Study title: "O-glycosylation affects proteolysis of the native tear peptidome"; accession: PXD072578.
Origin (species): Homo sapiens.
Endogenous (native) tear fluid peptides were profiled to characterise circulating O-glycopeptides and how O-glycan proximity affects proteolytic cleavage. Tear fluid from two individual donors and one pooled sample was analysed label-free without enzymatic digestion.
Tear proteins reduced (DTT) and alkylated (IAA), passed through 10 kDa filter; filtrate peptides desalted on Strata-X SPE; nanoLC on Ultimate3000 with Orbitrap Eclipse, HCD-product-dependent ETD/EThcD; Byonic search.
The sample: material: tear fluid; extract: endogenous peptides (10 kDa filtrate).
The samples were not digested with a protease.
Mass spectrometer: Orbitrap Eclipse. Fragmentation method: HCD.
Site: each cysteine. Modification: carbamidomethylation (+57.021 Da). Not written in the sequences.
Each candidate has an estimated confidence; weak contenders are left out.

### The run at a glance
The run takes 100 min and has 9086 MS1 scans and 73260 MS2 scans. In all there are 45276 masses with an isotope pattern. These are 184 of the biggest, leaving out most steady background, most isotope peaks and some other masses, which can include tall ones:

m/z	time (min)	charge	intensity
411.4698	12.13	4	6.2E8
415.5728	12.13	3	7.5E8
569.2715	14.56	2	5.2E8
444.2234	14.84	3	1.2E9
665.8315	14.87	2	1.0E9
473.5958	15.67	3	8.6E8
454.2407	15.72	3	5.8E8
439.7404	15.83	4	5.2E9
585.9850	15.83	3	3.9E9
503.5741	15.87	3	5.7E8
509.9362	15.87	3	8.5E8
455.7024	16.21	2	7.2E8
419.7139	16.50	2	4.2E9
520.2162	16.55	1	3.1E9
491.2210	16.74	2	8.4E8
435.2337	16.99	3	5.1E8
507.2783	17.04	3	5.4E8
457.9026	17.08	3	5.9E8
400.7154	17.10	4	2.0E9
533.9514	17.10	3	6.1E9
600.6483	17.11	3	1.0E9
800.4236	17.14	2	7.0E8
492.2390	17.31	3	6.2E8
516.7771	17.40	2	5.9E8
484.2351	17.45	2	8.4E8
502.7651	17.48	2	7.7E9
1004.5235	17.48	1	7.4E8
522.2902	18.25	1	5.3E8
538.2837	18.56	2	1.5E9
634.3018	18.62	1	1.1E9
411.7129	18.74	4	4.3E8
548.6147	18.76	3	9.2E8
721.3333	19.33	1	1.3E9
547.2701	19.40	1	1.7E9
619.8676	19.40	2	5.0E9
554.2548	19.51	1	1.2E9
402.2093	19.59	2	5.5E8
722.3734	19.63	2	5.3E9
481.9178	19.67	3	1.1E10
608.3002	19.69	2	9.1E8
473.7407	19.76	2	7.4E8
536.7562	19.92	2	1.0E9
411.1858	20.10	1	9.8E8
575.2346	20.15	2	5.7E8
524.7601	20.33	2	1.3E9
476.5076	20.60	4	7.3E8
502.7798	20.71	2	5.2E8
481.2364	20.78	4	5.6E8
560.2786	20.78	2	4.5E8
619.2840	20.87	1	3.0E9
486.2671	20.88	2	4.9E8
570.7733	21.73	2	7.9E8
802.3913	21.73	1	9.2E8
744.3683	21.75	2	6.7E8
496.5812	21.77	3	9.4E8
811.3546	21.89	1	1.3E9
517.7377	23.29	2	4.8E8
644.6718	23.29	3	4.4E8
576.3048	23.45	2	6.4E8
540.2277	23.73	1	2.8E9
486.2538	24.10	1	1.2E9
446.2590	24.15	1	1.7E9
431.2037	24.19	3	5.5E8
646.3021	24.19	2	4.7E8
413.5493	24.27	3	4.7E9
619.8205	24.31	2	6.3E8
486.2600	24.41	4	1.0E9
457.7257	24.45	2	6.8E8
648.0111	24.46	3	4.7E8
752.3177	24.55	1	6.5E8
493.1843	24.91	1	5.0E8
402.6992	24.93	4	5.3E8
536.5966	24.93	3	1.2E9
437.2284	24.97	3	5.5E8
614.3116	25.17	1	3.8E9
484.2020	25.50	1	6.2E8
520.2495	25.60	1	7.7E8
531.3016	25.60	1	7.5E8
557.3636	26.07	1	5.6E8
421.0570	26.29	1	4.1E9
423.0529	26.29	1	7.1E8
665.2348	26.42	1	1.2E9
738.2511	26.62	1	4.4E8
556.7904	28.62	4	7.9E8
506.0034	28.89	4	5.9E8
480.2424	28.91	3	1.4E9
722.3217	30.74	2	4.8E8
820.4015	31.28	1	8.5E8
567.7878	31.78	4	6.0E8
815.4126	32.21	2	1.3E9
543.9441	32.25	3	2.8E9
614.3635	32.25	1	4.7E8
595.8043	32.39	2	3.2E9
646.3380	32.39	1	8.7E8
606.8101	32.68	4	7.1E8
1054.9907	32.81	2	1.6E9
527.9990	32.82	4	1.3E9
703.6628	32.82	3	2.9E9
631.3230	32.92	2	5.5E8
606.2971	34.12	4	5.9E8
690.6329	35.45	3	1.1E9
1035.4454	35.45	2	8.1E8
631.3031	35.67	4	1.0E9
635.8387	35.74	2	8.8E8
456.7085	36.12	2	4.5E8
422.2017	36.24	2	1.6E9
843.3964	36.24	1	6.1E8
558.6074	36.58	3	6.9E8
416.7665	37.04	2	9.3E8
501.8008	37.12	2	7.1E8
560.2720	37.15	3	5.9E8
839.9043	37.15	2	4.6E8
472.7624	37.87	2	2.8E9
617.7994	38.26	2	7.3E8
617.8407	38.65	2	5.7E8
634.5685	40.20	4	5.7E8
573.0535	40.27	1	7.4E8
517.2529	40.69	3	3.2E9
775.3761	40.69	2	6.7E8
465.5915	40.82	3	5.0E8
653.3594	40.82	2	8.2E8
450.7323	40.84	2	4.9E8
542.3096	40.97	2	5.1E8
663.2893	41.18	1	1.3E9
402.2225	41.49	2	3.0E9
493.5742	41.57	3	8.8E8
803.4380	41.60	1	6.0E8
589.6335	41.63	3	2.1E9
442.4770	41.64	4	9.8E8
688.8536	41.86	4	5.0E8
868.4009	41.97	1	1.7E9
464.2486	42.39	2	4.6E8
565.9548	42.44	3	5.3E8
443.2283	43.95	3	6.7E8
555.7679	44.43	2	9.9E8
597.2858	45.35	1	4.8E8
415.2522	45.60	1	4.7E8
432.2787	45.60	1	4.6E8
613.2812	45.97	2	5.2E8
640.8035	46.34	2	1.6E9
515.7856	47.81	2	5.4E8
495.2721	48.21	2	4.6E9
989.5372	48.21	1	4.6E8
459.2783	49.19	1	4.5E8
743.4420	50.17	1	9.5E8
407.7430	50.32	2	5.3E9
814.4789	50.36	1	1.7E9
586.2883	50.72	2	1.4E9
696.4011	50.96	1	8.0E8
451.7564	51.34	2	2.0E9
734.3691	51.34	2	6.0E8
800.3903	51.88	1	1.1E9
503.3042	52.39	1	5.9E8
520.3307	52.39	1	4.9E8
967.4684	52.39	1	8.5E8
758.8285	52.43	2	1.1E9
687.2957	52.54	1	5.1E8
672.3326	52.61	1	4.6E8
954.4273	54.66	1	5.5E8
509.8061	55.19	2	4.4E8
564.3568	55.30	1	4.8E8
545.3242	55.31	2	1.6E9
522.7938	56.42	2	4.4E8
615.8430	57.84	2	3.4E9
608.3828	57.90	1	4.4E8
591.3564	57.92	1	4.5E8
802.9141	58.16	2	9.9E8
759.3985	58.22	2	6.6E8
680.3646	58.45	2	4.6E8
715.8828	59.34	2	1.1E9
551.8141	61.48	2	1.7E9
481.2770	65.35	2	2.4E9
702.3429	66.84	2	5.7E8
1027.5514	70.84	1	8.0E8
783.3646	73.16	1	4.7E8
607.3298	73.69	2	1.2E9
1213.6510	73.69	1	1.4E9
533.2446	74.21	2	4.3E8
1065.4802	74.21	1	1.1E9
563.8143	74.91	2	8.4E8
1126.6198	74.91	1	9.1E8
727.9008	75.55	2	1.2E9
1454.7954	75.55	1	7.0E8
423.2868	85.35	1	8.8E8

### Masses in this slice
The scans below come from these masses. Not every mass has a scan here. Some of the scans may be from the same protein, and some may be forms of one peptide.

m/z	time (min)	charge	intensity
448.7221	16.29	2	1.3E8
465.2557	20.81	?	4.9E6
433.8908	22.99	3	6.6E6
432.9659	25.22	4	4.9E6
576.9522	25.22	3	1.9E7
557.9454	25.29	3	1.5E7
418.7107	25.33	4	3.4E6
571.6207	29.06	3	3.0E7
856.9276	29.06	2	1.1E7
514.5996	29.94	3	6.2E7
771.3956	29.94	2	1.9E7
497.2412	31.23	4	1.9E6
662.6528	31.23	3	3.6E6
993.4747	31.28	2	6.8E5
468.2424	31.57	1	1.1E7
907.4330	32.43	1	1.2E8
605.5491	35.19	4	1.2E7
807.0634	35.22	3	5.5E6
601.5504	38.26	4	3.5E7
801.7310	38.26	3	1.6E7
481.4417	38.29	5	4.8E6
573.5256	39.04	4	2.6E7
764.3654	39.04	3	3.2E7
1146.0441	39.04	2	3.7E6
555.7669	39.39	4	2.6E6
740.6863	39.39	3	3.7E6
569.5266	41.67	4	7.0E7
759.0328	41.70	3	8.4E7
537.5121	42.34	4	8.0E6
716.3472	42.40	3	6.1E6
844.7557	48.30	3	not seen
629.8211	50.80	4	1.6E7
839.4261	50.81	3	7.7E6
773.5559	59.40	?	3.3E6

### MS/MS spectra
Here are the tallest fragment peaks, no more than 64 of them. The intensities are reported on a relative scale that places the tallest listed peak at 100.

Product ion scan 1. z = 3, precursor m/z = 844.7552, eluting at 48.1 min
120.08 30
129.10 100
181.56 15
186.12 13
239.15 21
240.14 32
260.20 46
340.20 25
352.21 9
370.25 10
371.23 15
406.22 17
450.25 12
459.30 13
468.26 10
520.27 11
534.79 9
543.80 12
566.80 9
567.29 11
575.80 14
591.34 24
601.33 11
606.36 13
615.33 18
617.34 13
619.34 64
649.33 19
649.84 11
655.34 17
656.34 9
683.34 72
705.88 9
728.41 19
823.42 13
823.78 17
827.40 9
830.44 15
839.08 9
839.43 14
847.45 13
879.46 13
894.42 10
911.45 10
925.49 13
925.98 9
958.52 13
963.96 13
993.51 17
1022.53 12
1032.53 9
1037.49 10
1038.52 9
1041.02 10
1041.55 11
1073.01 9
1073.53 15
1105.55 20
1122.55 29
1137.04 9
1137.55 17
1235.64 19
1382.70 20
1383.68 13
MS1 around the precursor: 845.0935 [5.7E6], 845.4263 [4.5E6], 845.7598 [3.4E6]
Peaks accounted for:
683.34  b7
619.34  b7-CH4SO
260.20  y2
120.08  immonium F
1122.55  y10
340.20  internal PGGK
1382.70  y12
1235.64  y11
649.33  b13^2
615.33  internal PGGKQF
406.22  b4-CH4SO
655.34  a7
1137.55  b22^2 isotope
993.51  y9
371.23  y3-NH3
830.44  b10-CH4SO
839.43  y15-H2O^2
575.80  b12^2
925.49  y17^2
963.96  b19^2
606.36  y5
459.30  y4
879.46  y8
186.12  b2
1022.53  b11
567.29  b12-NH3^2
370.25  y3-H2O
468.26  internal PGGKQ
1037.49  b20^2
894.42  b10
705.88  b14^2
839.08  p-NH3^3
827.40  b16^2
1137.04  b22^2
1073.01  b21^2
566.80  b12-H2O^2
Peptide matches: {"KGM(+15.99)HGGVPGGKQFIENGSEFAQKL": "98%"}
Source protein: Extracellular glycoprotein lacritin (LACRT, Q9GZZ8)

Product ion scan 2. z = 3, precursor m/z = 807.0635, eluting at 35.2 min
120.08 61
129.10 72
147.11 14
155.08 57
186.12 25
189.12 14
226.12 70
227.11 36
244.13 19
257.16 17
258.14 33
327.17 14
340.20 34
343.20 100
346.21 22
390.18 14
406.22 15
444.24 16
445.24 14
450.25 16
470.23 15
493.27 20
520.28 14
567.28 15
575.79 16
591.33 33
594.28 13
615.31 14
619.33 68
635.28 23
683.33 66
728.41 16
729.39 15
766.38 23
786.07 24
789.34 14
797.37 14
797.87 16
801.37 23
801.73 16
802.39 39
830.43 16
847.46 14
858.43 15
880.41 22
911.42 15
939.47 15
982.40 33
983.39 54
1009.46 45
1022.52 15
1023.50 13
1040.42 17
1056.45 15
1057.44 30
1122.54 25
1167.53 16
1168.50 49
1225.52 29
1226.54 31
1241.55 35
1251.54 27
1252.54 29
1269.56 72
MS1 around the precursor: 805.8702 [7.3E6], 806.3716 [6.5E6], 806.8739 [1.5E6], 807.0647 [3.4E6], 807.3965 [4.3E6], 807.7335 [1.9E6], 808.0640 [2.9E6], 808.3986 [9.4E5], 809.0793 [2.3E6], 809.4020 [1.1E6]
Relative to scan 1, this peptide measures about 113.08 Da lighter. The peaks in common include that scan's b2, b7, b11 and b12^2. Shifted by that mass: that scan's y5 to 493.27 (y4 here), y8 to 766.38 (y7 here), y10 to 1009.46 (y9 here).
Peaks accounted for:
129.10  y1-H2O
619.33  b7-CH4SO
683.33  b7
120.08  immonium F
1009.46  y9
340.20  internal PGGK
258.14  y2-NH3
186.12  b2
1122.54  y10
766.38  y7
880.41  y8
346.21  y3
493.27  y4
257.16  y2-H2O
830.43  b10-CH4SO
575.79  b12^2
406.22  b4-CH4SO
567.28  b12-NH3^2
1022.52  b11
147.11  y1
Peptide matches: {"KGM(+15.99)HGGVPGGKQFIENGSEFAQK": "98%"}
Source protein: Extracellular glycoprotein lacritin (LACRT, Q9GZZ8)

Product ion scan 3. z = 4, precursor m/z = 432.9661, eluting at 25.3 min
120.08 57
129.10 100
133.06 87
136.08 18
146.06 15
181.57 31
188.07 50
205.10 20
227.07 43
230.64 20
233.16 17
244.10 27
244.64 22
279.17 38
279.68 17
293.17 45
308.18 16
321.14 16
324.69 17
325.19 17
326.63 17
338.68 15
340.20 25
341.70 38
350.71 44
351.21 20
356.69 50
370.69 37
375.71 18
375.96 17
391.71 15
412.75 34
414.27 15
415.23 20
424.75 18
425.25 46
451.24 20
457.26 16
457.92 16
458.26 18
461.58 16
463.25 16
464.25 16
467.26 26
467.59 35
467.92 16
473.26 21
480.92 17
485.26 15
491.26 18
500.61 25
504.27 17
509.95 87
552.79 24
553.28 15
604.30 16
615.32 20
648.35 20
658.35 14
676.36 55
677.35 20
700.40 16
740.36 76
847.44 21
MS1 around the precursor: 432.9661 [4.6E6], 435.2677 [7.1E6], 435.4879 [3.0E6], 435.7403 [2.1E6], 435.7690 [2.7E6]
Peaks accounted for:
133.06  y1
740.36  b8
120.08  immonium F
370.69  b8^2
244.10  y2-H2O
321.14  b7^2
604.30  b13^2
Peptide matches: {"GKGM(+15.99)HGGVPGGKQFIEN": "90%"}
Source protein: Extracellular glycoprotein lacritin (LACRT, Q9GZZ8)

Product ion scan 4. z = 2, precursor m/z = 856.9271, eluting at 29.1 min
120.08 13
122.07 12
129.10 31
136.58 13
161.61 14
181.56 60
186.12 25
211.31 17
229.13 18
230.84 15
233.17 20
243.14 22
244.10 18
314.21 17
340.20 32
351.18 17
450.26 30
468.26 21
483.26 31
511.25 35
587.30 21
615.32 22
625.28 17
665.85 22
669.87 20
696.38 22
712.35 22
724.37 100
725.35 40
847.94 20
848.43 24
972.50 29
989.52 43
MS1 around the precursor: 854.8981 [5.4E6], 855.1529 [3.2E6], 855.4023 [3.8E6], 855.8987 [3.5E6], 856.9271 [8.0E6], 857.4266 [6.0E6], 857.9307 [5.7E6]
Peaks accounted for:
724.37  b8
989.52  y9
511.25  b5
340.20  internal PGGK
483.26  a5
972.50  y9-NH3
186.12  b2
848.43  p-NH3^2
243.14  b3
468.26  internal PGGKQ
587.30  b13-H2O^2
847.94  p-H2O^2
244.10  y2-H2O
351.18  internal HGGV
625.28  b7
120.08  immonium F
Peptide matches: {"GKGMHGGVPGGKQFIEN": "90%"}
Source protein: Extracellular glycoprotein lacritin (LACRT, Q9GZZ8)

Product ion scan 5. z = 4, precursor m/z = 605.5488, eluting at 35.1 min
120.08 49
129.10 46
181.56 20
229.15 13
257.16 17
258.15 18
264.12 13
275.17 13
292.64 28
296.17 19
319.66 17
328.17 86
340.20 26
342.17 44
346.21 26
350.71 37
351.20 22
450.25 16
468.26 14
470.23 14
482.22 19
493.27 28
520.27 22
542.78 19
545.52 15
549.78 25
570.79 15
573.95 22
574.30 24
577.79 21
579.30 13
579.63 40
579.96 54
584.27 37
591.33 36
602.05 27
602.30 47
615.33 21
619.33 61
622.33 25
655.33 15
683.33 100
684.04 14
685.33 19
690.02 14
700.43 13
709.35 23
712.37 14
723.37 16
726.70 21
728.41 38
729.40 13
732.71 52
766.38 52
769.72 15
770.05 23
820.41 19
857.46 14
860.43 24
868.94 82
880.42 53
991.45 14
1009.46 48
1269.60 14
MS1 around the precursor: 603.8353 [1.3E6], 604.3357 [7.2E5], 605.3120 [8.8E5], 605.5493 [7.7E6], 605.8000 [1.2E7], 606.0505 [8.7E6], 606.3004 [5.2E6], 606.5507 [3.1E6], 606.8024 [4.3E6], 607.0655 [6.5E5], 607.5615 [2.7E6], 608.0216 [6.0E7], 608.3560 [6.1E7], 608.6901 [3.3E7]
The same neutral mass as scan 2, at another charge and at about the same time. Shared peaks include that scan's b7, y3, y4, y7, y8 and y9.
Peaks accounted for:
683.33  b7
868.94  y16^2
619.33  b7-CH4SO
579.96  y16^3 isotope
880.42  y8
766.38  y7
120.08  immonium F
1009.46  y9
129.10  y1-H2O
342.17  b7^2
579.63  y16^3
584.27  b6
493.27  y4
292.64  b6^2
346.21  y3
340.20  internal PGGK
622.33  y5
860.43  y16-NH3^2
709.35  y6
520.27  b6-CH4SO
615.33  internal PGGKQF
820.41  y15^2
258.15  y2-NH3
257.16  y2-H2O
468.26  internal PGGKQ
991.45  y9-H2O
1269.60  y11
275.17  y2
264.12  b5^2
Peptide matches: {"KGM(+15.99)HGGVPGGKQFIENGSEFAQK": "98%"}
Source protein: Extracellular glycoprotein lacritin (LACRT, Q9GZZ8)

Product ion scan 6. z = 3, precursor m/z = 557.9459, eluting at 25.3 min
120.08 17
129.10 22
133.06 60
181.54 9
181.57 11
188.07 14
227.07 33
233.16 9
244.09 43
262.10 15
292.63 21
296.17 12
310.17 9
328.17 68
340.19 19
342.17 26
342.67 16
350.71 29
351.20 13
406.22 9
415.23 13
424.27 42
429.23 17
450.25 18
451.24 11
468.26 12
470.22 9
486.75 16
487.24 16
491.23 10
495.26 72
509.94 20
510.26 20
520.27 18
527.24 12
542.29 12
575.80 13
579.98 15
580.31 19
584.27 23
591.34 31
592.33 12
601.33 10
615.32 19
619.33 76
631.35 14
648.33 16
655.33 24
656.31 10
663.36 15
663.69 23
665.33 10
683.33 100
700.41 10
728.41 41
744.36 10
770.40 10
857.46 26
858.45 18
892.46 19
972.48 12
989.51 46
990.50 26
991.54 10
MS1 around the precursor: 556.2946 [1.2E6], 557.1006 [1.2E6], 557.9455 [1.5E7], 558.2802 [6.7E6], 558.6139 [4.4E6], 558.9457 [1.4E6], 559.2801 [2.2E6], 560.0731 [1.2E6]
Relative to scan 3, this peptide measures about 57.02 Da lighter. Recurring here: that scan's y1. Shifted by that mass, divided by the ion's charge: scan 3's b7^2 to 292.63 (b6^2 here), b8 to 683.33 (b7 here), b8^2 to 342.17 (b7^2 here), b13^2 to 575.80 (b12^2 here).
Peaks accounted for:
683.33  b7
619.33  b7-CH4SO
495.26  y9^2
133.06  y1
989.51  y9
244.09  y2-H2O
342.17  b7^2
655.33  a7
584.27  b6
292.63  b6^2
892.46  y8
615.32  internal PGGKQF
520.27  b6-CH4SO
120.08  immonium F
486.75  y9-NH3^2
262.10  y2
575.80  b12^2
527.24  b5
468.26  internal PGGKQ
972.48  y9-NH3
665.33  b7-H2O
770.40  b15^2
470.22  b4
Peptide matches: {"KGM(+15.99)HGGVPGGKQFIEN": "98%"}
Source protein: Extracellular glycoprotein lacritin (LACRT, Q9GZZ8)

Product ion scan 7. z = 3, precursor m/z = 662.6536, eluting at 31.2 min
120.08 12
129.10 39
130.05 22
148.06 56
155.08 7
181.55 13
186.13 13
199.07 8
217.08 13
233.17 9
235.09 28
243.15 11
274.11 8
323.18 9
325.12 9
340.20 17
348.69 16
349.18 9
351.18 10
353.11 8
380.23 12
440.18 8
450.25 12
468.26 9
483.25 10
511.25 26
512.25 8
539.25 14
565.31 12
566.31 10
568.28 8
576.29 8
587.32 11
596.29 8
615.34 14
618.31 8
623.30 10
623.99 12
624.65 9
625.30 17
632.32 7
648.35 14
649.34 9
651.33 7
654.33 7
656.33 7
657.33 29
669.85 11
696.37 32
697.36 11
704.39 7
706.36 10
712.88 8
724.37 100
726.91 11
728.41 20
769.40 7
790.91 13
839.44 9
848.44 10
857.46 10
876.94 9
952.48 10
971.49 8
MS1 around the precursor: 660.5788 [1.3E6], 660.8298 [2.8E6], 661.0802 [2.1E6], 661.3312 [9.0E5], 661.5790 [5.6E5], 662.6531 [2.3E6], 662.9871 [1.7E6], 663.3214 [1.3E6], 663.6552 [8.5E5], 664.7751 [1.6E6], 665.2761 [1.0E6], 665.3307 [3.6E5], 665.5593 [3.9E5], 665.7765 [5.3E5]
Compared with scan 4, this peptide measures about 273.10 Da heavier. Recurring here: scan 4's b2, b3, b5 and b8.
Peaks accounted for:
724.37  b8
148.06  y1
696.37  a8
235.09  y2
511.25  b5
130.05  y1-H2O
340.20  internal PGGK
625.30  b7
186.13  b2
790.91  b16^2
217.08  y2-H2O
120.08  immonium F
243.15  b3
587.32  b13-H2O^2
669.85  b14^2
623.30  y12-NH3^2
351.18  internal HGGV
706.36  b8-H2O
468.26  internal PGGKQ
274.11  y3-H2O
568.28  b6
596.29  b13^2
Peptide matches: {"GKGMHGGVPGGKQFIENGSE": "99%"}
Source protein: Extracellular glycoprotein lacritin (LACRT, Q9GZZ8)

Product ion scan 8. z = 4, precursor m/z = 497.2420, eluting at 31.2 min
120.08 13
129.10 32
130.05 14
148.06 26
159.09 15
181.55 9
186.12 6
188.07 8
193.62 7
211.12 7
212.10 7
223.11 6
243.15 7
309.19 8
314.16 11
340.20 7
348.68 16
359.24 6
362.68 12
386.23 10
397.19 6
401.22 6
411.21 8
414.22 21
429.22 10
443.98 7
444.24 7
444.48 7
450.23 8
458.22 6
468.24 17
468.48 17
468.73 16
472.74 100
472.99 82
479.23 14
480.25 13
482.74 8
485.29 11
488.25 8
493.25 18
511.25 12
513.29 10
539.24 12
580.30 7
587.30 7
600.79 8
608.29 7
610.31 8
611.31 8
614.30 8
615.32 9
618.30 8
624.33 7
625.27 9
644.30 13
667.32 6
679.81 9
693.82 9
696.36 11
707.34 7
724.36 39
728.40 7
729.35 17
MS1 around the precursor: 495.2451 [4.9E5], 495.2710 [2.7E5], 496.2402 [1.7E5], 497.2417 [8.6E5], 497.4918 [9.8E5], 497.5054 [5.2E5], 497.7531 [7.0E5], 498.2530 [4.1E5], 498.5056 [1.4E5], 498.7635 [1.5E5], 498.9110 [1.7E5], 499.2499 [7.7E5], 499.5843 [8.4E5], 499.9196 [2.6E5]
Same neutral mass as scan 7, at another charge and at about the same time. Recurring here: scan 7's b2, b5, b8 and y1.
Peaks accounted for:
724.36  b8
148.06  y1
729.35  y15-H2O^2
468.24  b11^2
130.05  y1-H2O
120.08  immonium F
362.68  b8^2
511.25  b5
696.36  a8
615.32  internal PGGKQF
411.21  b9^2
340.20  internal PGGK
587.30  b13-H2O^2
707.34  b8-NH3
186.12  b2
Peptide matches: {"GKGMHGGVPGGKQFIENGSE": "90%"}
Source protein: Extracellular glycoprotein lacritin (LACRT, Q9GZZ8)

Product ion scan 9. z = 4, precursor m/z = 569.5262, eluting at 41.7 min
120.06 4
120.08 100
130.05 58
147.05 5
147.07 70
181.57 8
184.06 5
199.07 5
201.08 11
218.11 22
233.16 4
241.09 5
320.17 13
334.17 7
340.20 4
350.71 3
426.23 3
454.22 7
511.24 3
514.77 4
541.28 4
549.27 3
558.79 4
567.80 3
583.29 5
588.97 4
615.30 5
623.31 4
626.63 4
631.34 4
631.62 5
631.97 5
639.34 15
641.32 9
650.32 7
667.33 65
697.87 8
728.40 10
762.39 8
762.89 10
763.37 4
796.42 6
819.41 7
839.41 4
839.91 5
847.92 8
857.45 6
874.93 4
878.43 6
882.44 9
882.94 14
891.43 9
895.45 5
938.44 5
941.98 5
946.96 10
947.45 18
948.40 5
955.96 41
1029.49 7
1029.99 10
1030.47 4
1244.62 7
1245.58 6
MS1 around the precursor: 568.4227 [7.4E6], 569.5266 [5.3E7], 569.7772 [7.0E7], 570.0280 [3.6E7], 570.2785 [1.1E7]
Peaks accounted for:
120.08  immonium F
147.07  y1
667.33  b7
130.05  y1-NH3
955.96  b19^2
218.11  y2
947.45  b19-NH3^2
639.34  a7
882.94  y17^2
201.08  y2-NH3
762.89  b15^2 isotope
946.96  b19-H2O^2
1029.99  b20^2 isotope
882.44  b18-H2O^2
641.32  b13^2
891.43  b18^2
762.39  b15^2
697.87  b14^2
847.92  b17^2
454.22  b4
650.32  b7-NH3
334.17  b7^2
819.41  b16^2
1029.49  b20^2
878.43  b10
839.91  b17-NH3^2 isotope
839.41  b17-NH3^2
558.79  b12-H2O^2
340.20  internal PGGK
567.80  b12^2
511.24  b5
426.23  a4
Peptide matches: {"KGMHGGVPGGKQFIENGSEFAQ": "99%"}
Source protein: Extracellular glycoprotein lacritin (LACRT, Q9GZZ8)

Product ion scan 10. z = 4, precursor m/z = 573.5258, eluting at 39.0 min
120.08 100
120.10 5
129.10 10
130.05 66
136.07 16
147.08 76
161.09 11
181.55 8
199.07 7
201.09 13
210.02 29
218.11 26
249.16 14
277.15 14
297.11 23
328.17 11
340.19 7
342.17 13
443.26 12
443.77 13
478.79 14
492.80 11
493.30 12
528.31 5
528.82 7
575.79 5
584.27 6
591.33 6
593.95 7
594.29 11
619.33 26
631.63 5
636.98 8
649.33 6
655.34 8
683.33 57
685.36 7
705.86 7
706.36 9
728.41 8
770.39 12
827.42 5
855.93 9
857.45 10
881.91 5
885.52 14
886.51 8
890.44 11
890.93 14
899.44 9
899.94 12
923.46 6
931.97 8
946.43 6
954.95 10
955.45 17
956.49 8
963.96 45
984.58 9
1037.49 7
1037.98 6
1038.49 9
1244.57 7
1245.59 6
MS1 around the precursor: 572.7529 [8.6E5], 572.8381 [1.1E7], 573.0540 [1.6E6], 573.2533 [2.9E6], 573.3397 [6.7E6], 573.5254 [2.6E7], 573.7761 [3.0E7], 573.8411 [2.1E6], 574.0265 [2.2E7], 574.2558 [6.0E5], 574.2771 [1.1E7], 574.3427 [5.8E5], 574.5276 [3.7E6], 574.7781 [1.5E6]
Against scan 9, this peptide measures about 16.00 Da heavier. The peaks in common include that scan's y1 and y2. Shifted by that mass, divided by the ion's charge: that scan's b7 to 683.33, b7^2 to 342.17, b12^2 to 575.79, b13^2 to 649.33, b14^2 to 705.86.
Peaks accounted for:
120.08  immonium F
147.08  y1
130.05  y1-NH3
683.33  b7
963.96  b19^2
218.11  y2
619.33  b7-CH4SO
955.45  b19-NH3^2
890.93  b18-NH3^2
342.17  b7^2
201.09  y2-NH3
770.39  b15^2
899.94  b18^2 isotope
890.44  b18-H2O^2
954.95  b19-H2O^2
855.93  b17^2
706.36  b14^2 isotope
899.44  b18^2
655.34  a7
1037.49  b20^2
705.86  b14^2
584.27  b6
649.33  b13^2
827.42  b16^2
575.79  b12^2
Peptide matches: {"KGM(+15.99)HGGVPGGKQFIENGSEFAQ": "98%"}
Source protein: Extracellular glycoprotein lacritin (LACRT, Q9GZZ8)

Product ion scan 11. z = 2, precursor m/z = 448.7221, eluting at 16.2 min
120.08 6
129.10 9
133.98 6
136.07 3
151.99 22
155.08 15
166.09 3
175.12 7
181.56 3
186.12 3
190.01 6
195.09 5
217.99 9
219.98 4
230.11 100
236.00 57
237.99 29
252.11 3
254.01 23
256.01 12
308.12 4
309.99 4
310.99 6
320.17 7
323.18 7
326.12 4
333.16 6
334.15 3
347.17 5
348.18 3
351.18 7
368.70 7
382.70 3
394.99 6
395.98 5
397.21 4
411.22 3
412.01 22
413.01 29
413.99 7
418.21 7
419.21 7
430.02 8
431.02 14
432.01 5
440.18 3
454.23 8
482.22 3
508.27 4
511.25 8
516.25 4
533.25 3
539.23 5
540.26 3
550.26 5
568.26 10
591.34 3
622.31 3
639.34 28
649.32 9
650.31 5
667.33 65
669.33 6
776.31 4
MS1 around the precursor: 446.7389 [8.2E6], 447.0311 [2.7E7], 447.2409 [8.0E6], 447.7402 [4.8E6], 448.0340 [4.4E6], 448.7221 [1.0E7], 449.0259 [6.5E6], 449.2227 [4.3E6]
Compared with scan 9, the neutral mass is about 1378.65 Da lighter. Shared peaks include that scan's b4, b5 and b7.
Peaks accounted for:
230.11  y3
667.33  b7
639.34  a7
568.26  b6
649.32  b7-H2O
454.23  b4
511.25  b5
351.18  internal HGGV
650.31  b7-NH3
550.26  b6-H2O
382.70  b8^2
252.11  internal HGG
186.12  b2
Peptide matches: {"KGMHGGVPGG": "95%"}
Source protein: Extracellular glycoprotein lacritin (LACRT, Q9GZZ8)

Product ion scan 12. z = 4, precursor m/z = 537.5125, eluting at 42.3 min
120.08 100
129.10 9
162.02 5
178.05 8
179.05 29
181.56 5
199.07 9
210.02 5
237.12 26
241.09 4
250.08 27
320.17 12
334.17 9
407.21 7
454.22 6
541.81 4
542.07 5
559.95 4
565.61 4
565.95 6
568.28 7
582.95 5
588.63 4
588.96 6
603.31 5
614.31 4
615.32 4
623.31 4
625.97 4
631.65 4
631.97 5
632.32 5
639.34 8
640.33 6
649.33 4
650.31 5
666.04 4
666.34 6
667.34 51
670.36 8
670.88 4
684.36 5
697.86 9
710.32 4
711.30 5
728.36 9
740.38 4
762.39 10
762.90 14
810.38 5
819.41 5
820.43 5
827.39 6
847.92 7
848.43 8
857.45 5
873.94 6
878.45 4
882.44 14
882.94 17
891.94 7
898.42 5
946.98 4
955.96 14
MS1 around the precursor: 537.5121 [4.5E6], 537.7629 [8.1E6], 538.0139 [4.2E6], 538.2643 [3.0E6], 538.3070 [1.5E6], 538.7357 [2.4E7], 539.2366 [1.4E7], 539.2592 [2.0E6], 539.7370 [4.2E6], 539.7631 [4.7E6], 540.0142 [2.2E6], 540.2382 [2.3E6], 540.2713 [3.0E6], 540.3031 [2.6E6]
Relative to scan 9, this peptide measures about 128.05 Da lighter. Shared peaks include scan 9's b4, b7, b7^2, b14^2, b15^2, b16^2, b17^2 and b19^2.
Peaks accounted for:
120.08  immonium F
667.34  b7
237.12  y2
882.94  b18-NH3^2
955.96  b19^2
882.44  b18-H2O^2
762.90  b15^2 isotope
762.39  b15^2
334.17  b7^2
697.86  b14^2
847.92  b17^2
565.95  b17^3 isotope
454.22  b4
632.32  b13-H2O^2
819.41  b16^2
810.38  y16-NH3^2
650.31  b7-NH3
615.32  internal PGGKQF
565.61  b17^3
649.33  b7-H2O
Peptide matches: {"KGMHGGVPGGKQFIENGSEFA": "90%"}
Source protein: Extracellular glycoprotein lacritin (LACRT, Q9GZZ8)

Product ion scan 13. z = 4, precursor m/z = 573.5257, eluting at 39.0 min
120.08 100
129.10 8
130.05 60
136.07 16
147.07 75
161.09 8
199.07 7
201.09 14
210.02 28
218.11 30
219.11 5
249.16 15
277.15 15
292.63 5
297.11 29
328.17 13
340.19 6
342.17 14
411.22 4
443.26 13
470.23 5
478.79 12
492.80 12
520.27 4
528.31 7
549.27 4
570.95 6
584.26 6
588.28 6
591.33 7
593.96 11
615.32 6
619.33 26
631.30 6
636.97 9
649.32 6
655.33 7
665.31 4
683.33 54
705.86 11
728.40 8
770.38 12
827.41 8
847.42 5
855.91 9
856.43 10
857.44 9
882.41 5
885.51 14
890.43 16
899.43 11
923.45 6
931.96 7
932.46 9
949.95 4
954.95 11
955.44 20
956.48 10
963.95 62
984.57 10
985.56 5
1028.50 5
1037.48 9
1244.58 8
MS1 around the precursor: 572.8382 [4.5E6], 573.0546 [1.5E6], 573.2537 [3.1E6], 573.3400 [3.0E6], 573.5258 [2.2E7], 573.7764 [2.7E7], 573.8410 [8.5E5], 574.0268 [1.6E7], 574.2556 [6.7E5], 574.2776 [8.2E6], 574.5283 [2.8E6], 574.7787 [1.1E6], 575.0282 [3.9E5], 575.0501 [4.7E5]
The same precursor as scan 10 and at about the same time. Shared peaks include scan 10's b15^2, b16^2, b17^2, b18^2, b19^2, b20^2, y1 and y2.
Peaks accounted for:
120.08  immonium F
147.07  y1
963.95  b19^2
130.05  y1-NH3
683.33  b7
218.11  y2
619.33  b7-CH4SO
955.44  b19-NH3^2
890.43  b18-H2O^2
342.17  b7^2
201.09  y2-NH3
770.38  b15^2
954.95  b19-H2O^2
899.43  b18^2
705.86  b14^2
855.91  b17^2
1037.48  b20^2
827.41  b16^2
655.33  a7
340.19  internal PGGK
649.32  b13^2
584.26  b6
615.32  internal PGGKQF
570.95  b17^3
847.42  b17-NH3^2
219.11  internal FA
292.63  b6^2
665.31  b7-H2O
Peptide matches: {"KGM(+15.99)HGGVPGGKQFIENGSEFAQ": "98%"}
Source protein: Extracellular glycoprotein lacritin (LACRT, Q9GZZ8)

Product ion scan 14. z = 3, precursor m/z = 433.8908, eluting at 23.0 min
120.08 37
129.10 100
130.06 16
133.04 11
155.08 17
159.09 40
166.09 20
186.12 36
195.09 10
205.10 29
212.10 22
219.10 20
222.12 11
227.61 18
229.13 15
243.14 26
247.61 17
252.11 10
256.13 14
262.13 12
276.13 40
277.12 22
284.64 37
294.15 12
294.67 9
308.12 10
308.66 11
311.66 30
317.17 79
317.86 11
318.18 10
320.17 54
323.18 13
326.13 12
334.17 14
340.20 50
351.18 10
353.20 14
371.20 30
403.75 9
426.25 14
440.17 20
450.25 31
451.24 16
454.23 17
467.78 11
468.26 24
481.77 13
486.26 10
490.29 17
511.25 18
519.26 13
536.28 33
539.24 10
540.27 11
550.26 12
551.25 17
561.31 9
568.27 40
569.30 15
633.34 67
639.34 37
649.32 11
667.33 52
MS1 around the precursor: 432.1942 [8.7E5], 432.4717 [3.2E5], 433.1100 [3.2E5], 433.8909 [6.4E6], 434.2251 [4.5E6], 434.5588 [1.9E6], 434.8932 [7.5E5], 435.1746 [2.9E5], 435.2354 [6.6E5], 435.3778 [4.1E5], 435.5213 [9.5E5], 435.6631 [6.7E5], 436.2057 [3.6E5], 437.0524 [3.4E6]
Against scan 11, this peptide measures about 403.22 Da heavier. Shared peaks include scan 11's b2, b4, b5, b6 and b7. Shifted by that mass: scan 11's y3 to 633.34 (y6 here).
Peaks accounted for:
317.17  y6^2
633.34  y6
667.33  b7
340.20  internal PGGK
568.27  b6
284.64  b6^2
639.34  a7
120.08  immonium F
186.12  b2
536.28  y5
371.20  internal GGKQ
243.14  internal GGK
277.12  y2-NH3
212.10  internal PGG
219.10  b4-NH3^2
166.09  y1
227.61  b4^2
511.25  b5
551.25  b6-NH3
155.08  internal PG
247.61  b5-NH3^2
454.23  b4
334.17  b7^2
256.13  b5^2
519.26  y5-NH3
550.26  b6-H2O
326.13  internal GMH
540.27  a6
649.32  b7-H2O
308.66  y6-NH3^2
195.09  internal HG
351.18  internal HGGV
252.11  internal HGG
Peptide matches: {"KGMHGGVPGGKQF": "98%"}
Source protein: Extracellular glycoprotein lacritin (LACRT, Q9GZZ8)

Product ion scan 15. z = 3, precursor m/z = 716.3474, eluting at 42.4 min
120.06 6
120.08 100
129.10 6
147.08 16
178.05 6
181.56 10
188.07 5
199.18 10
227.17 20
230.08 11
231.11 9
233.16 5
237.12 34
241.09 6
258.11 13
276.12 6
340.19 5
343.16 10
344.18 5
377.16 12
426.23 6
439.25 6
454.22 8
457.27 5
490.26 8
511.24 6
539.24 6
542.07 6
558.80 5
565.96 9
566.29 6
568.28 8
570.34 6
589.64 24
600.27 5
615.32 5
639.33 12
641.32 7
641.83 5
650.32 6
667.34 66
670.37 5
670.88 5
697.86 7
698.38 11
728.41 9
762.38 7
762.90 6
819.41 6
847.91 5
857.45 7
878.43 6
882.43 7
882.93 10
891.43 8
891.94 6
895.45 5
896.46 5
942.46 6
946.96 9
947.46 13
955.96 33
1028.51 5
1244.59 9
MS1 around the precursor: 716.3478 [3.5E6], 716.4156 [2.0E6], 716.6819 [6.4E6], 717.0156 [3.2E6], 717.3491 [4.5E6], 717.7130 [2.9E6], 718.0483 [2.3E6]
Same neutral mass as scan 12, at another charge and at about the same time. Recurring here: scan 12's b4, b7, b14^2, b16^2, b17^2, b19^2 and y2.
Peaks accounted for:
120.08  immonium F
667.34  b7
237.12  y2
955.96  b19^2
947.46  b19-NH3^2
639.33  a7
882.93  b18-NH3^2
946.96  b19-H2O^2
891.43  b18^2
454.22  b4
882.43  b18-H2O^2
697.86  b14^2
641.32  b13^2
276.12  b6-NH3^2
426.23  a4
819.41  b16^2
511.24  b5
878.43  b10
558.80  b12-H2O^2
847.91  b17^2
615.32  internal PGGKQF
Peptide matches: {"KGMHGGVPGGKQFIENGSEFA": "99%"}
Source protein: Extracellular glycoprotein lacritin (LACRT, Q9GZZ8)

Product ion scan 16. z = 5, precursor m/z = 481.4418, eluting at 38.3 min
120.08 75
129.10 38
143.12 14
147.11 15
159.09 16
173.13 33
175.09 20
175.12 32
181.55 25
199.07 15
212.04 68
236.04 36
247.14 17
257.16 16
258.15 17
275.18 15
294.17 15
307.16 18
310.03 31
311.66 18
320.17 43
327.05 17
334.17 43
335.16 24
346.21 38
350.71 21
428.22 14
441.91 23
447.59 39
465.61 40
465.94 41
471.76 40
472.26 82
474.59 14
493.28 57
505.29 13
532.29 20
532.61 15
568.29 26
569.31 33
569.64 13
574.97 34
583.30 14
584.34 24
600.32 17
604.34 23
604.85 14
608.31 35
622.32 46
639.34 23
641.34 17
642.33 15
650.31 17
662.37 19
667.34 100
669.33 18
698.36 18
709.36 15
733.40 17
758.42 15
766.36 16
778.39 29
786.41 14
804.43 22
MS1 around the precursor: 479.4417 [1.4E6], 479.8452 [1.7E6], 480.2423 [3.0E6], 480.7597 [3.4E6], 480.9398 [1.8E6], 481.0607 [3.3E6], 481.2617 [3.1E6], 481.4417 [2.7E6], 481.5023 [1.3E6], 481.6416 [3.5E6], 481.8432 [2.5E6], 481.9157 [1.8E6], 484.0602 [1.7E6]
Relative to scan 5, this peptide measures about 15.99 Da lighter. The peaks in common include scan 5's y2, y3, y4, y5, y6 and y7. Moved by the same mass, divided by the ion's charge: scan 5's b7 to 667.34, b7^2 to 334.17.
Peaks accounted for:
667.34  b7
120.08  immonium F
493.28  y4
622.32  y5
334.17  b7^2
129.10  y1-H2O
346.21  y3
639.34  a7
311.66  y5^2
650.31  b7-NH3
641.34  b13^2
258.15  y2-NH3
766.36  y7
147.11  y1
709.36  y6
275.18  y2
Peptide matches: {"KGMHGGVPGGKQFIENGSEFAQK": "90%"}
Source protein: Extracellular glycoprotein lacritin (LACRT, Q9GZZ8)

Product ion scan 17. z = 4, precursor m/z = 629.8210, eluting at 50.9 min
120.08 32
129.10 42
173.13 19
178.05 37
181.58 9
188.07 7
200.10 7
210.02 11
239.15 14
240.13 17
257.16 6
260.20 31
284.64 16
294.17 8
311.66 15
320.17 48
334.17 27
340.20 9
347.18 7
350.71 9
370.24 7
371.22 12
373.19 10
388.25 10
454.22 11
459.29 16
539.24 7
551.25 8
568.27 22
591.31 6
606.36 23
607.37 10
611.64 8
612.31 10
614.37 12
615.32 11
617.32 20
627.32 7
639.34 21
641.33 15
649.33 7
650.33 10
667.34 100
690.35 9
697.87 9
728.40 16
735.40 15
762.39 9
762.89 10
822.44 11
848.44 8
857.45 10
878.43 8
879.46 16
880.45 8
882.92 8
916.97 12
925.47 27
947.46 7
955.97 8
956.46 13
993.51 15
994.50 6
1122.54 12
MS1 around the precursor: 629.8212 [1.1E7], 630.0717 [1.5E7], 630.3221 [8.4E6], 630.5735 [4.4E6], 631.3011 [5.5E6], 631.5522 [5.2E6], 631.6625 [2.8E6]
Relative to scan 1, this peptide measures about 15.99 Da lighter. The peaks in common include scan 1's y2, y4, y5, y8, y9 and y10. Moved by the same mass, divided by the ion's charge: that scan's b7 to 667.34, b10 to 878.43, b13^2 to 641.33, b14^2 to 697.87, b19^2 to 955.97.
Peaks accounted for:
667.34  b7
120.08  immonium F
260.20  y2
925.47  y17^2
334.17  b7^2
606.36  y5
568.27  b6
639.34  a7
617.32  y17^3
284.64  b6^2
879.46  y8
459.29  y4
641.33  b13^2
735.40  y6
993.51  y9
916.97  y17-NH3^2
1122.54  y10
371.22  y3-NH3
454.22  b4
615.32  internal PGGKQF
822.44  y7
388.25  y3
762.89  b15^2 isotope
762.39  b15^2
340.20  internal PGGK
697.87  b14^2
882.92  b18-NH3^2
955.97  b19^2
848.44  y15^2
551.25  b6-NH3
878.43  b10
649.33  b7-H2O
370.24  y3-H2O
947.46  b19-NH3^2
200.10  internal AQ
257.16  internal KQ
994.50  y19-H2O^2
Peptide matches: {"KGMHGGVPGGKQFIENGSEFAQKL": "99%"}
Source protein: Extracellular glycoprotein lacritin (LACRT, Q9GZZ8)

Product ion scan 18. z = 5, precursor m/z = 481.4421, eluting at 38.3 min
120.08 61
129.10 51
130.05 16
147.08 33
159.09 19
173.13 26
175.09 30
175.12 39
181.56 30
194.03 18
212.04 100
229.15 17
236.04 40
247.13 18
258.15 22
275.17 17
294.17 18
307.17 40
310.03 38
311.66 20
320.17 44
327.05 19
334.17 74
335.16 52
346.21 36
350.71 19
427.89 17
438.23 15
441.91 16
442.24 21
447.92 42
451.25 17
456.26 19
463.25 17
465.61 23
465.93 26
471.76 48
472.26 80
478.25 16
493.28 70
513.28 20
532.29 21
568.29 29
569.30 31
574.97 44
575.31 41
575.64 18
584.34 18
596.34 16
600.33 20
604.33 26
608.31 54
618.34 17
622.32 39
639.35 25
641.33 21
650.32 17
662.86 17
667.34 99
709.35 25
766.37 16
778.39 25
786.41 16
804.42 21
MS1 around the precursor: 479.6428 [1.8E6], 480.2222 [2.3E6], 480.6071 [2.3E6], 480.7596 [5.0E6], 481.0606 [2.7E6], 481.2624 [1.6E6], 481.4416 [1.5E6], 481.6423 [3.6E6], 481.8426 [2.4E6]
Same precursor as scan 16 and at about the same time. The peaks in common include that scan's b13^2, y2, y3, y4, y5, y5^2, y6 and y7.
Peaks accounted for:
667.34  b7
334.17  b7^2
493.28  y4
120.08  immonium F
129.10  y1-H2O
622.32  y5
346.21  y3
709.35  y6
258.15  y2-NH3
641.33  b13^2
311.66  y5^2
427.89  b13^3
275.17  y2
766.37  y7
Peptide matches: {"KGMHGGVPGGKQFIENGSEFAQK": "90%"}
Source protein: Extracellular glycoprotein lacritin (LACRT, Q9GZZ8)

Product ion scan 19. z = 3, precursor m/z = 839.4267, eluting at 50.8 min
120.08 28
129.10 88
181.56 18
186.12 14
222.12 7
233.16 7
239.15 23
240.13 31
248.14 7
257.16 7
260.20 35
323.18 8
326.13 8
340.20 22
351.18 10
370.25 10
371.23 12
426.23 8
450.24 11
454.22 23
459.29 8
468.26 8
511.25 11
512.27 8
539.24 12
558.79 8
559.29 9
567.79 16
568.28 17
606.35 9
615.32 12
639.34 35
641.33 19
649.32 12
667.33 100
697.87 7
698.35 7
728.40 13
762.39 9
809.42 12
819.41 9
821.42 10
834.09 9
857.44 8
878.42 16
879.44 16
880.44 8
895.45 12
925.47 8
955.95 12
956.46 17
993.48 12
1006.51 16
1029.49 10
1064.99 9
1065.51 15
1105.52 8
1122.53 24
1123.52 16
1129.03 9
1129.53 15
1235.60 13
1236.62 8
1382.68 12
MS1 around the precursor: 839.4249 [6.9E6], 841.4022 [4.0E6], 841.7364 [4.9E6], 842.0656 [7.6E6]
Same neutral mass as scan 17, at another charge and at about the same time. Recurring here: that scan's b14^2, b15^2, b19^2, y2, y4, y8, y10 and y17^2.
Peaks accounted for:
667.33  b7
260.20  y2
639.34  a7
120.08  immonium F
1122.53  y10
454.22  b4
340.20  internal PGGK
641.33  b13^2
956.46  b19^2 isotope
879.44  y8
567.79  b12^2
878.42  b10
1006.51  b11
1129.53  b22^2 isotope
186.12  b2
1382.68  y12
955.95  b19^2
371.23  y3-NH3
615.32  internal PGGKQF
649.32  b7-H2O
511.25  b5
370.25  y3-H2O
821.42  b9
351.18  internal HGGV
1029.49  b20^2
819.41  b16^2
1129.03  b22^2
762.39  b15^2
559.29  b12-NH3^2
468.26  internal PGGKQ
925.47  y17^2
459.29  y4
558.79  b12-H2O^2
1105.52  y10-NH3
326.13  internal GMH
257.16  internal KQ
697.87  b14^2
Peptide matches: {"KGMHGGVPGGKQFIENGSEFAQKL": "99%"}
Source protein: Extracellular glycoprotein lacritin (LACRT, Q9GZZ8)

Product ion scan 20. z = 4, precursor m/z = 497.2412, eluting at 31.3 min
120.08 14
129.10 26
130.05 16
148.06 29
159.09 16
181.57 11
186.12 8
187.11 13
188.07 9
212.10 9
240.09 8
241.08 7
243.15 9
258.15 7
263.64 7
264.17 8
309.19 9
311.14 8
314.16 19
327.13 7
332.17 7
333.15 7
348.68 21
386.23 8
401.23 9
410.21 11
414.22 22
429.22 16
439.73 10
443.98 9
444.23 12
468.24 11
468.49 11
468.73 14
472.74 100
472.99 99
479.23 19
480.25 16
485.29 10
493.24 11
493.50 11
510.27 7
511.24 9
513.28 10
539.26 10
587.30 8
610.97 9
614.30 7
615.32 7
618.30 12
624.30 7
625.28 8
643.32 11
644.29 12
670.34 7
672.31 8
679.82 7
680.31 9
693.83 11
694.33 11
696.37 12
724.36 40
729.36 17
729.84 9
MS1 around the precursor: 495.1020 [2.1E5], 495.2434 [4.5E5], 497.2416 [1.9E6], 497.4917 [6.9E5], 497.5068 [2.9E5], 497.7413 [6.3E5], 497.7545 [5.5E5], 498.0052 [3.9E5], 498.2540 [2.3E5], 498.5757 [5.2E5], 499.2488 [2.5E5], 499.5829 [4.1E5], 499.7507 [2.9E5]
Same precursor as scan 8 and at about the same time. The peaks in common include scan 8's b2, b5, b8, b11^2 and y1.
Peaks accounted for:
724.36  b8
148.06  y1
729.36  y15-H2O^2
130.05  y1-H2O
120.08  immonium F
696.37  a8
493.24  b5-H2O
468.24  b11^2
511.24  b5
729.84  y15-NH3^2
243.15  b3
625.28  b7
186.12  b2
587.30  b13-H2O^2
615.32  internal PGGKQF
Peptide matches: {"GKGMHGGVPGGKQFIENGSE": "90%"}
Source protein: Extracellular glycoprotein lacritin (LACRT, Q9GZZ8)

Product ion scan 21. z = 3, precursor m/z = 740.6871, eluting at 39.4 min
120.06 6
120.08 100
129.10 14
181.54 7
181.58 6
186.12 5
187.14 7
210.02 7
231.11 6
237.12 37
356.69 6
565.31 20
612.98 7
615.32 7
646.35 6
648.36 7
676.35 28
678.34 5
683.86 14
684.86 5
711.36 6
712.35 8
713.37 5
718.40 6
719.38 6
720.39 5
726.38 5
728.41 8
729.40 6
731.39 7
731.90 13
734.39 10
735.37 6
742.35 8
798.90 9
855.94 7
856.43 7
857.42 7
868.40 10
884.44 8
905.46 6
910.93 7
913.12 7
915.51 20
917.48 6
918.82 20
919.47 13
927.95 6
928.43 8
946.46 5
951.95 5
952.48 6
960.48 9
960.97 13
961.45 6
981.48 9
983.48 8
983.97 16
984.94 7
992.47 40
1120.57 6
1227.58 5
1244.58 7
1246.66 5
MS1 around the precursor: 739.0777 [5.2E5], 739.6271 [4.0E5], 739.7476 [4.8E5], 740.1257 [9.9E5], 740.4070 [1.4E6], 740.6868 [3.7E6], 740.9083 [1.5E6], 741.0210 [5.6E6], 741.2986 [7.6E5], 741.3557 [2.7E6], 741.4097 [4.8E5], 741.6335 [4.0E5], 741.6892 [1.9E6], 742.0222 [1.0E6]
Against scan 12, this peptide measures about 73.02 Da heavier. Shared peaks include that scan's y2. Moved by the same mass, divided by the ion's charge: that scan's b14^2 to 734.39 (b15^2 here), b15^2 to 798.90 (b16^2 here), b17^2 to 884.44 (b18^2 here), b19^2 to 992.47 (b20^2 here).
Peaks accounted for:
120.08  immonium F
992.47  b20^2
237.12  y2
676.35  b8-CH4SO
983.97  b20-NH3^2
734.39  b15^2
798.90  b16^2
884.44  b18^2
927.95  b19^2
186.12  b2
Peptide matches: {"GKGM(+15.99)HGGVPGGKQFIENGSEFA": "85%", "GKGMHGGVP(+15.99)GGKQFIENGSEFA": "5%"}
Source protein: Extracellular glycoprotein lacritin (LACRT, Q9GZZ8)

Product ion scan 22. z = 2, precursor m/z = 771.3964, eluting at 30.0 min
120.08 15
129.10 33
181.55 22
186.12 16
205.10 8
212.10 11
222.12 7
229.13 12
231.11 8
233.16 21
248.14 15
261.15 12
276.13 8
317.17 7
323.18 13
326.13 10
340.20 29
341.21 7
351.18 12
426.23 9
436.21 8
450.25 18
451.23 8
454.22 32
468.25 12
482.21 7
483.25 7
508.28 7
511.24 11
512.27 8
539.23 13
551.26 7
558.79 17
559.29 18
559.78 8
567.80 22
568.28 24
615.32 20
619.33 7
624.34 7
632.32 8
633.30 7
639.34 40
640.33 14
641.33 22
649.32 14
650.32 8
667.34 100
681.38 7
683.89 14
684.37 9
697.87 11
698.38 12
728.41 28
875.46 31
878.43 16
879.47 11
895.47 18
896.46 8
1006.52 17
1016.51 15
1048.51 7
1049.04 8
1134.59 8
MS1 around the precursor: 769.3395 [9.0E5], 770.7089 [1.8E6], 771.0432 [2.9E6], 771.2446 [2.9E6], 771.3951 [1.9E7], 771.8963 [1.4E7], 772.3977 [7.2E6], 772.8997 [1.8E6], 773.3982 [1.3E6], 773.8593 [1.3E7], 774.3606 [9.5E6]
Compared with scan 14, the neutral mass is about 242.13 Da heavier. The peaks in common include scan 14's b2, b4, b5 and b7. Shifted by that mass: that scan's y6 to 875.46 (y8 here).
Peaks accounted for:
667.34  b7
639.34  a7
454.22  b4
875.46  y8
340.20  internal PGGK
567.80  b12^2
641.33  b13^2
615.32  internal PGGKQF
559.29  b12-NH3^2
558.79  b12-H2O^2
1006.52  b11
878.43  b10
186.12  b2
120.08  immonium F
248.14  internal QF-CO
649.32  b7-H2O
698.38  b14^2 isotope
261.15  y2
511.24  b5
697.87  b14^2
326.13  internal GMH
426.23  a4
632.32  b13-H2O^2
436.21  b4-H2O
1134.59  b12
650.32  b7-NH3
276.13  internal QF
483.25  a5
317.17  b3
Peptide matches: {"KGMHGGVPGGKQFIE": "99%"}
Source protein: Extracellular glycoprotein lacritin (LACRT, Q9GZZ8)

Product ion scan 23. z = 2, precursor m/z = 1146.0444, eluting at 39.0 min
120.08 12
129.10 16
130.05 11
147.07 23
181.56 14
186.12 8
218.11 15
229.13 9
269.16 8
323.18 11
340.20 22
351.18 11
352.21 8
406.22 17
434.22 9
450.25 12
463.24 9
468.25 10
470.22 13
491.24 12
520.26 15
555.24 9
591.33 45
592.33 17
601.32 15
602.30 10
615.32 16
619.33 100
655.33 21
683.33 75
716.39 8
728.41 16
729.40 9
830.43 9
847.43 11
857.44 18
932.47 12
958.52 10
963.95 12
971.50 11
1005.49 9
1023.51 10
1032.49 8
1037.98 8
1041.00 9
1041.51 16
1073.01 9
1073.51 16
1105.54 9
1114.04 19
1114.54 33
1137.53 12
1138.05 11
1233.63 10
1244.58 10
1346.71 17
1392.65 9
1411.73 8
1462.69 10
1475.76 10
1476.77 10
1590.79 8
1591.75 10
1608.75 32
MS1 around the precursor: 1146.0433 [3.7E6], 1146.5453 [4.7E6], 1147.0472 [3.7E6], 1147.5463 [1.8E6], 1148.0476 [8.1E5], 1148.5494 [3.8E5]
The same neutral mass as scan 10, at another charge and at about the same time. Shared peaks include scan 10's b7, b19^2, y1 and y2.
Peaks accounted for:
619.33  b7-CH4SO
683.33  b7
1114.54  p-CH4SO^2 isotope
1608.75  y15
147.07  y1
340.20  internal PGGK
655.33  a7
1114.04  p-CH4SO^2
406.22  b4-CH4SO
1073.51  b21^2 isotope
615.32  internal PGGKQF
520.26  b6-CH4SO
218.11  y2
470.22  b4
963.95  b19^2
1137.53  p-NH3^2
120.08  immonium F
130.05  y1-NH3
958.52  b11-CH4SO
1476.77  b15-CH4SO isotope
1591.75  y15-NH3
1475.76  b15-CH4SO
1073.01  b21^2
1005.49  b11-NH3
830.43  b10-CH4SO
463.24  b5-CH4SO
186.12  b2
269.16  b3-CH4SO
Peptide matches: {"KGM(+15.99)HGGVPGGKQFIENGSEFAQ": "90%"}
Source protein: Extracellular glycoprotein lacritin (LACRT, Q9GZZ8)

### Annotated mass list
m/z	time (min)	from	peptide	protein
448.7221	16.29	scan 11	KGMHGGVPGG	LACRT
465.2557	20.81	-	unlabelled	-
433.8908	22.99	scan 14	KGMHGGVPGGKQF	LACRT
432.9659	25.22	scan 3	GKGM(+15.99)HGGVPGGKQFIEN	LACRT
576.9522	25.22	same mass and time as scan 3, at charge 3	GKGM(+15.99)HGGVPGGKQFIEN	LACRT
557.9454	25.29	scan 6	KGM(+15.99)HGGVPGGKQFIEN	LACRT
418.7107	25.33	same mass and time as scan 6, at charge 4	KGM(+15.99)HGGVPGGKQFIEN	LACRT
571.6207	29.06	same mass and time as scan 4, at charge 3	GKGMHGGVPGGKQFIEN	LACRT
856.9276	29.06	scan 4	GKGMHGGVPGGKQFIEN	LACRT
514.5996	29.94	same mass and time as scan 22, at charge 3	KGMHGGVPGGKQFIE	LACRT
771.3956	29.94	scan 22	KGMHGGVPGGKQFIE	LACRT
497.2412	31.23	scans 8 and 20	GKGMHGGVPGGKQFIENGSE	LACRT
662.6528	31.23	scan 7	GKGMHGGVPGGKQFIENGSE	LACRT
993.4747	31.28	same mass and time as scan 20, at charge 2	GKGMHGGVPGGKQFIENGSE	LACRT
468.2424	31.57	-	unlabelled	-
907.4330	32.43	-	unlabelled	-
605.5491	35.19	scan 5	KGM(+15.99)HGGVPGGKQFIENGSEFAQK	LACRT
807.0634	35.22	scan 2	KGM(+15.99)HGGVPGGKQFIENGSEFAQK	LACRT
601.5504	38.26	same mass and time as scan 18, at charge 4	KGMHGGVPGGKQFIENGSEFAQK	LACRT
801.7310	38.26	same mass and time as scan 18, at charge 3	KGMHGGVPGGKQFIENGSEFAQK	LACRT
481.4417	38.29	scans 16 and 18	KGMHGGVPGGKQFIENGSEFAQK	LACRT
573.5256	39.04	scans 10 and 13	KGM(+15.99)HGGVPGGKQFIENGSEFAQ	LACRT
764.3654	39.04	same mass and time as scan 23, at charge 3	KGM(+15.99)HGGVPGGKQFIENGSEFAQ	LACRT
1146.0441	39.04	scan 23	KGM(+15.99)HGGVPGGKQFIENGSEFAQ	LACRT
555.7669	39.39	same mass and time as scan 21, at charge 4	GKGM(+15.99)HGGVPGGKQFIENGSEFA (site uncertain)	LACRT
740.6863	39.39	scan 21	GKGM(+15.99)HGGVPGGKQFIENGSEFA (site uncertain)	LACRT
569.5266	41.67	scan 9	KGMHGGVPGGKQFIENGSEFAQ	LACRT
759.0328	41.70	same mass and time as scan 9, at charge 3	KGMHGGVPGGKQFIENGSEFAQ	LACRT
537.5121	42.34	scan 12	KGMHGGVPGGKQFIENGSEFA	LACRT
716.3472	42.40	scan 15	KGMHGGVPGGKQFIENGSEFA	LACRT
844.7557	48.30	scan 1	KGM(+15.99)HGGVPGGKQFIENGSEFAQKL	LACRT
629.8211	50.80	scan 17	KGMHGGVPGGKQFIENGSEFAQKL	LACRT
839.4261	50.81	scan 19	KGMHGGVPGGKQFIENGSEFAQKL	LACRT
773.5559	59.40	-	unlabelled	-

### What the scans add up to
- Scans 1, 2, 3, 4, 5, 6, 7, 8, 9, 10, 11, 12, 13, 14, 15, 16, 17, 18, 19, 20, 21, 22 and 23: 11 peptides of Extracellular glycoprotein lacritin (LACRT, Q9GZZ8). These scans cover residues 103-127 of its 138 residues.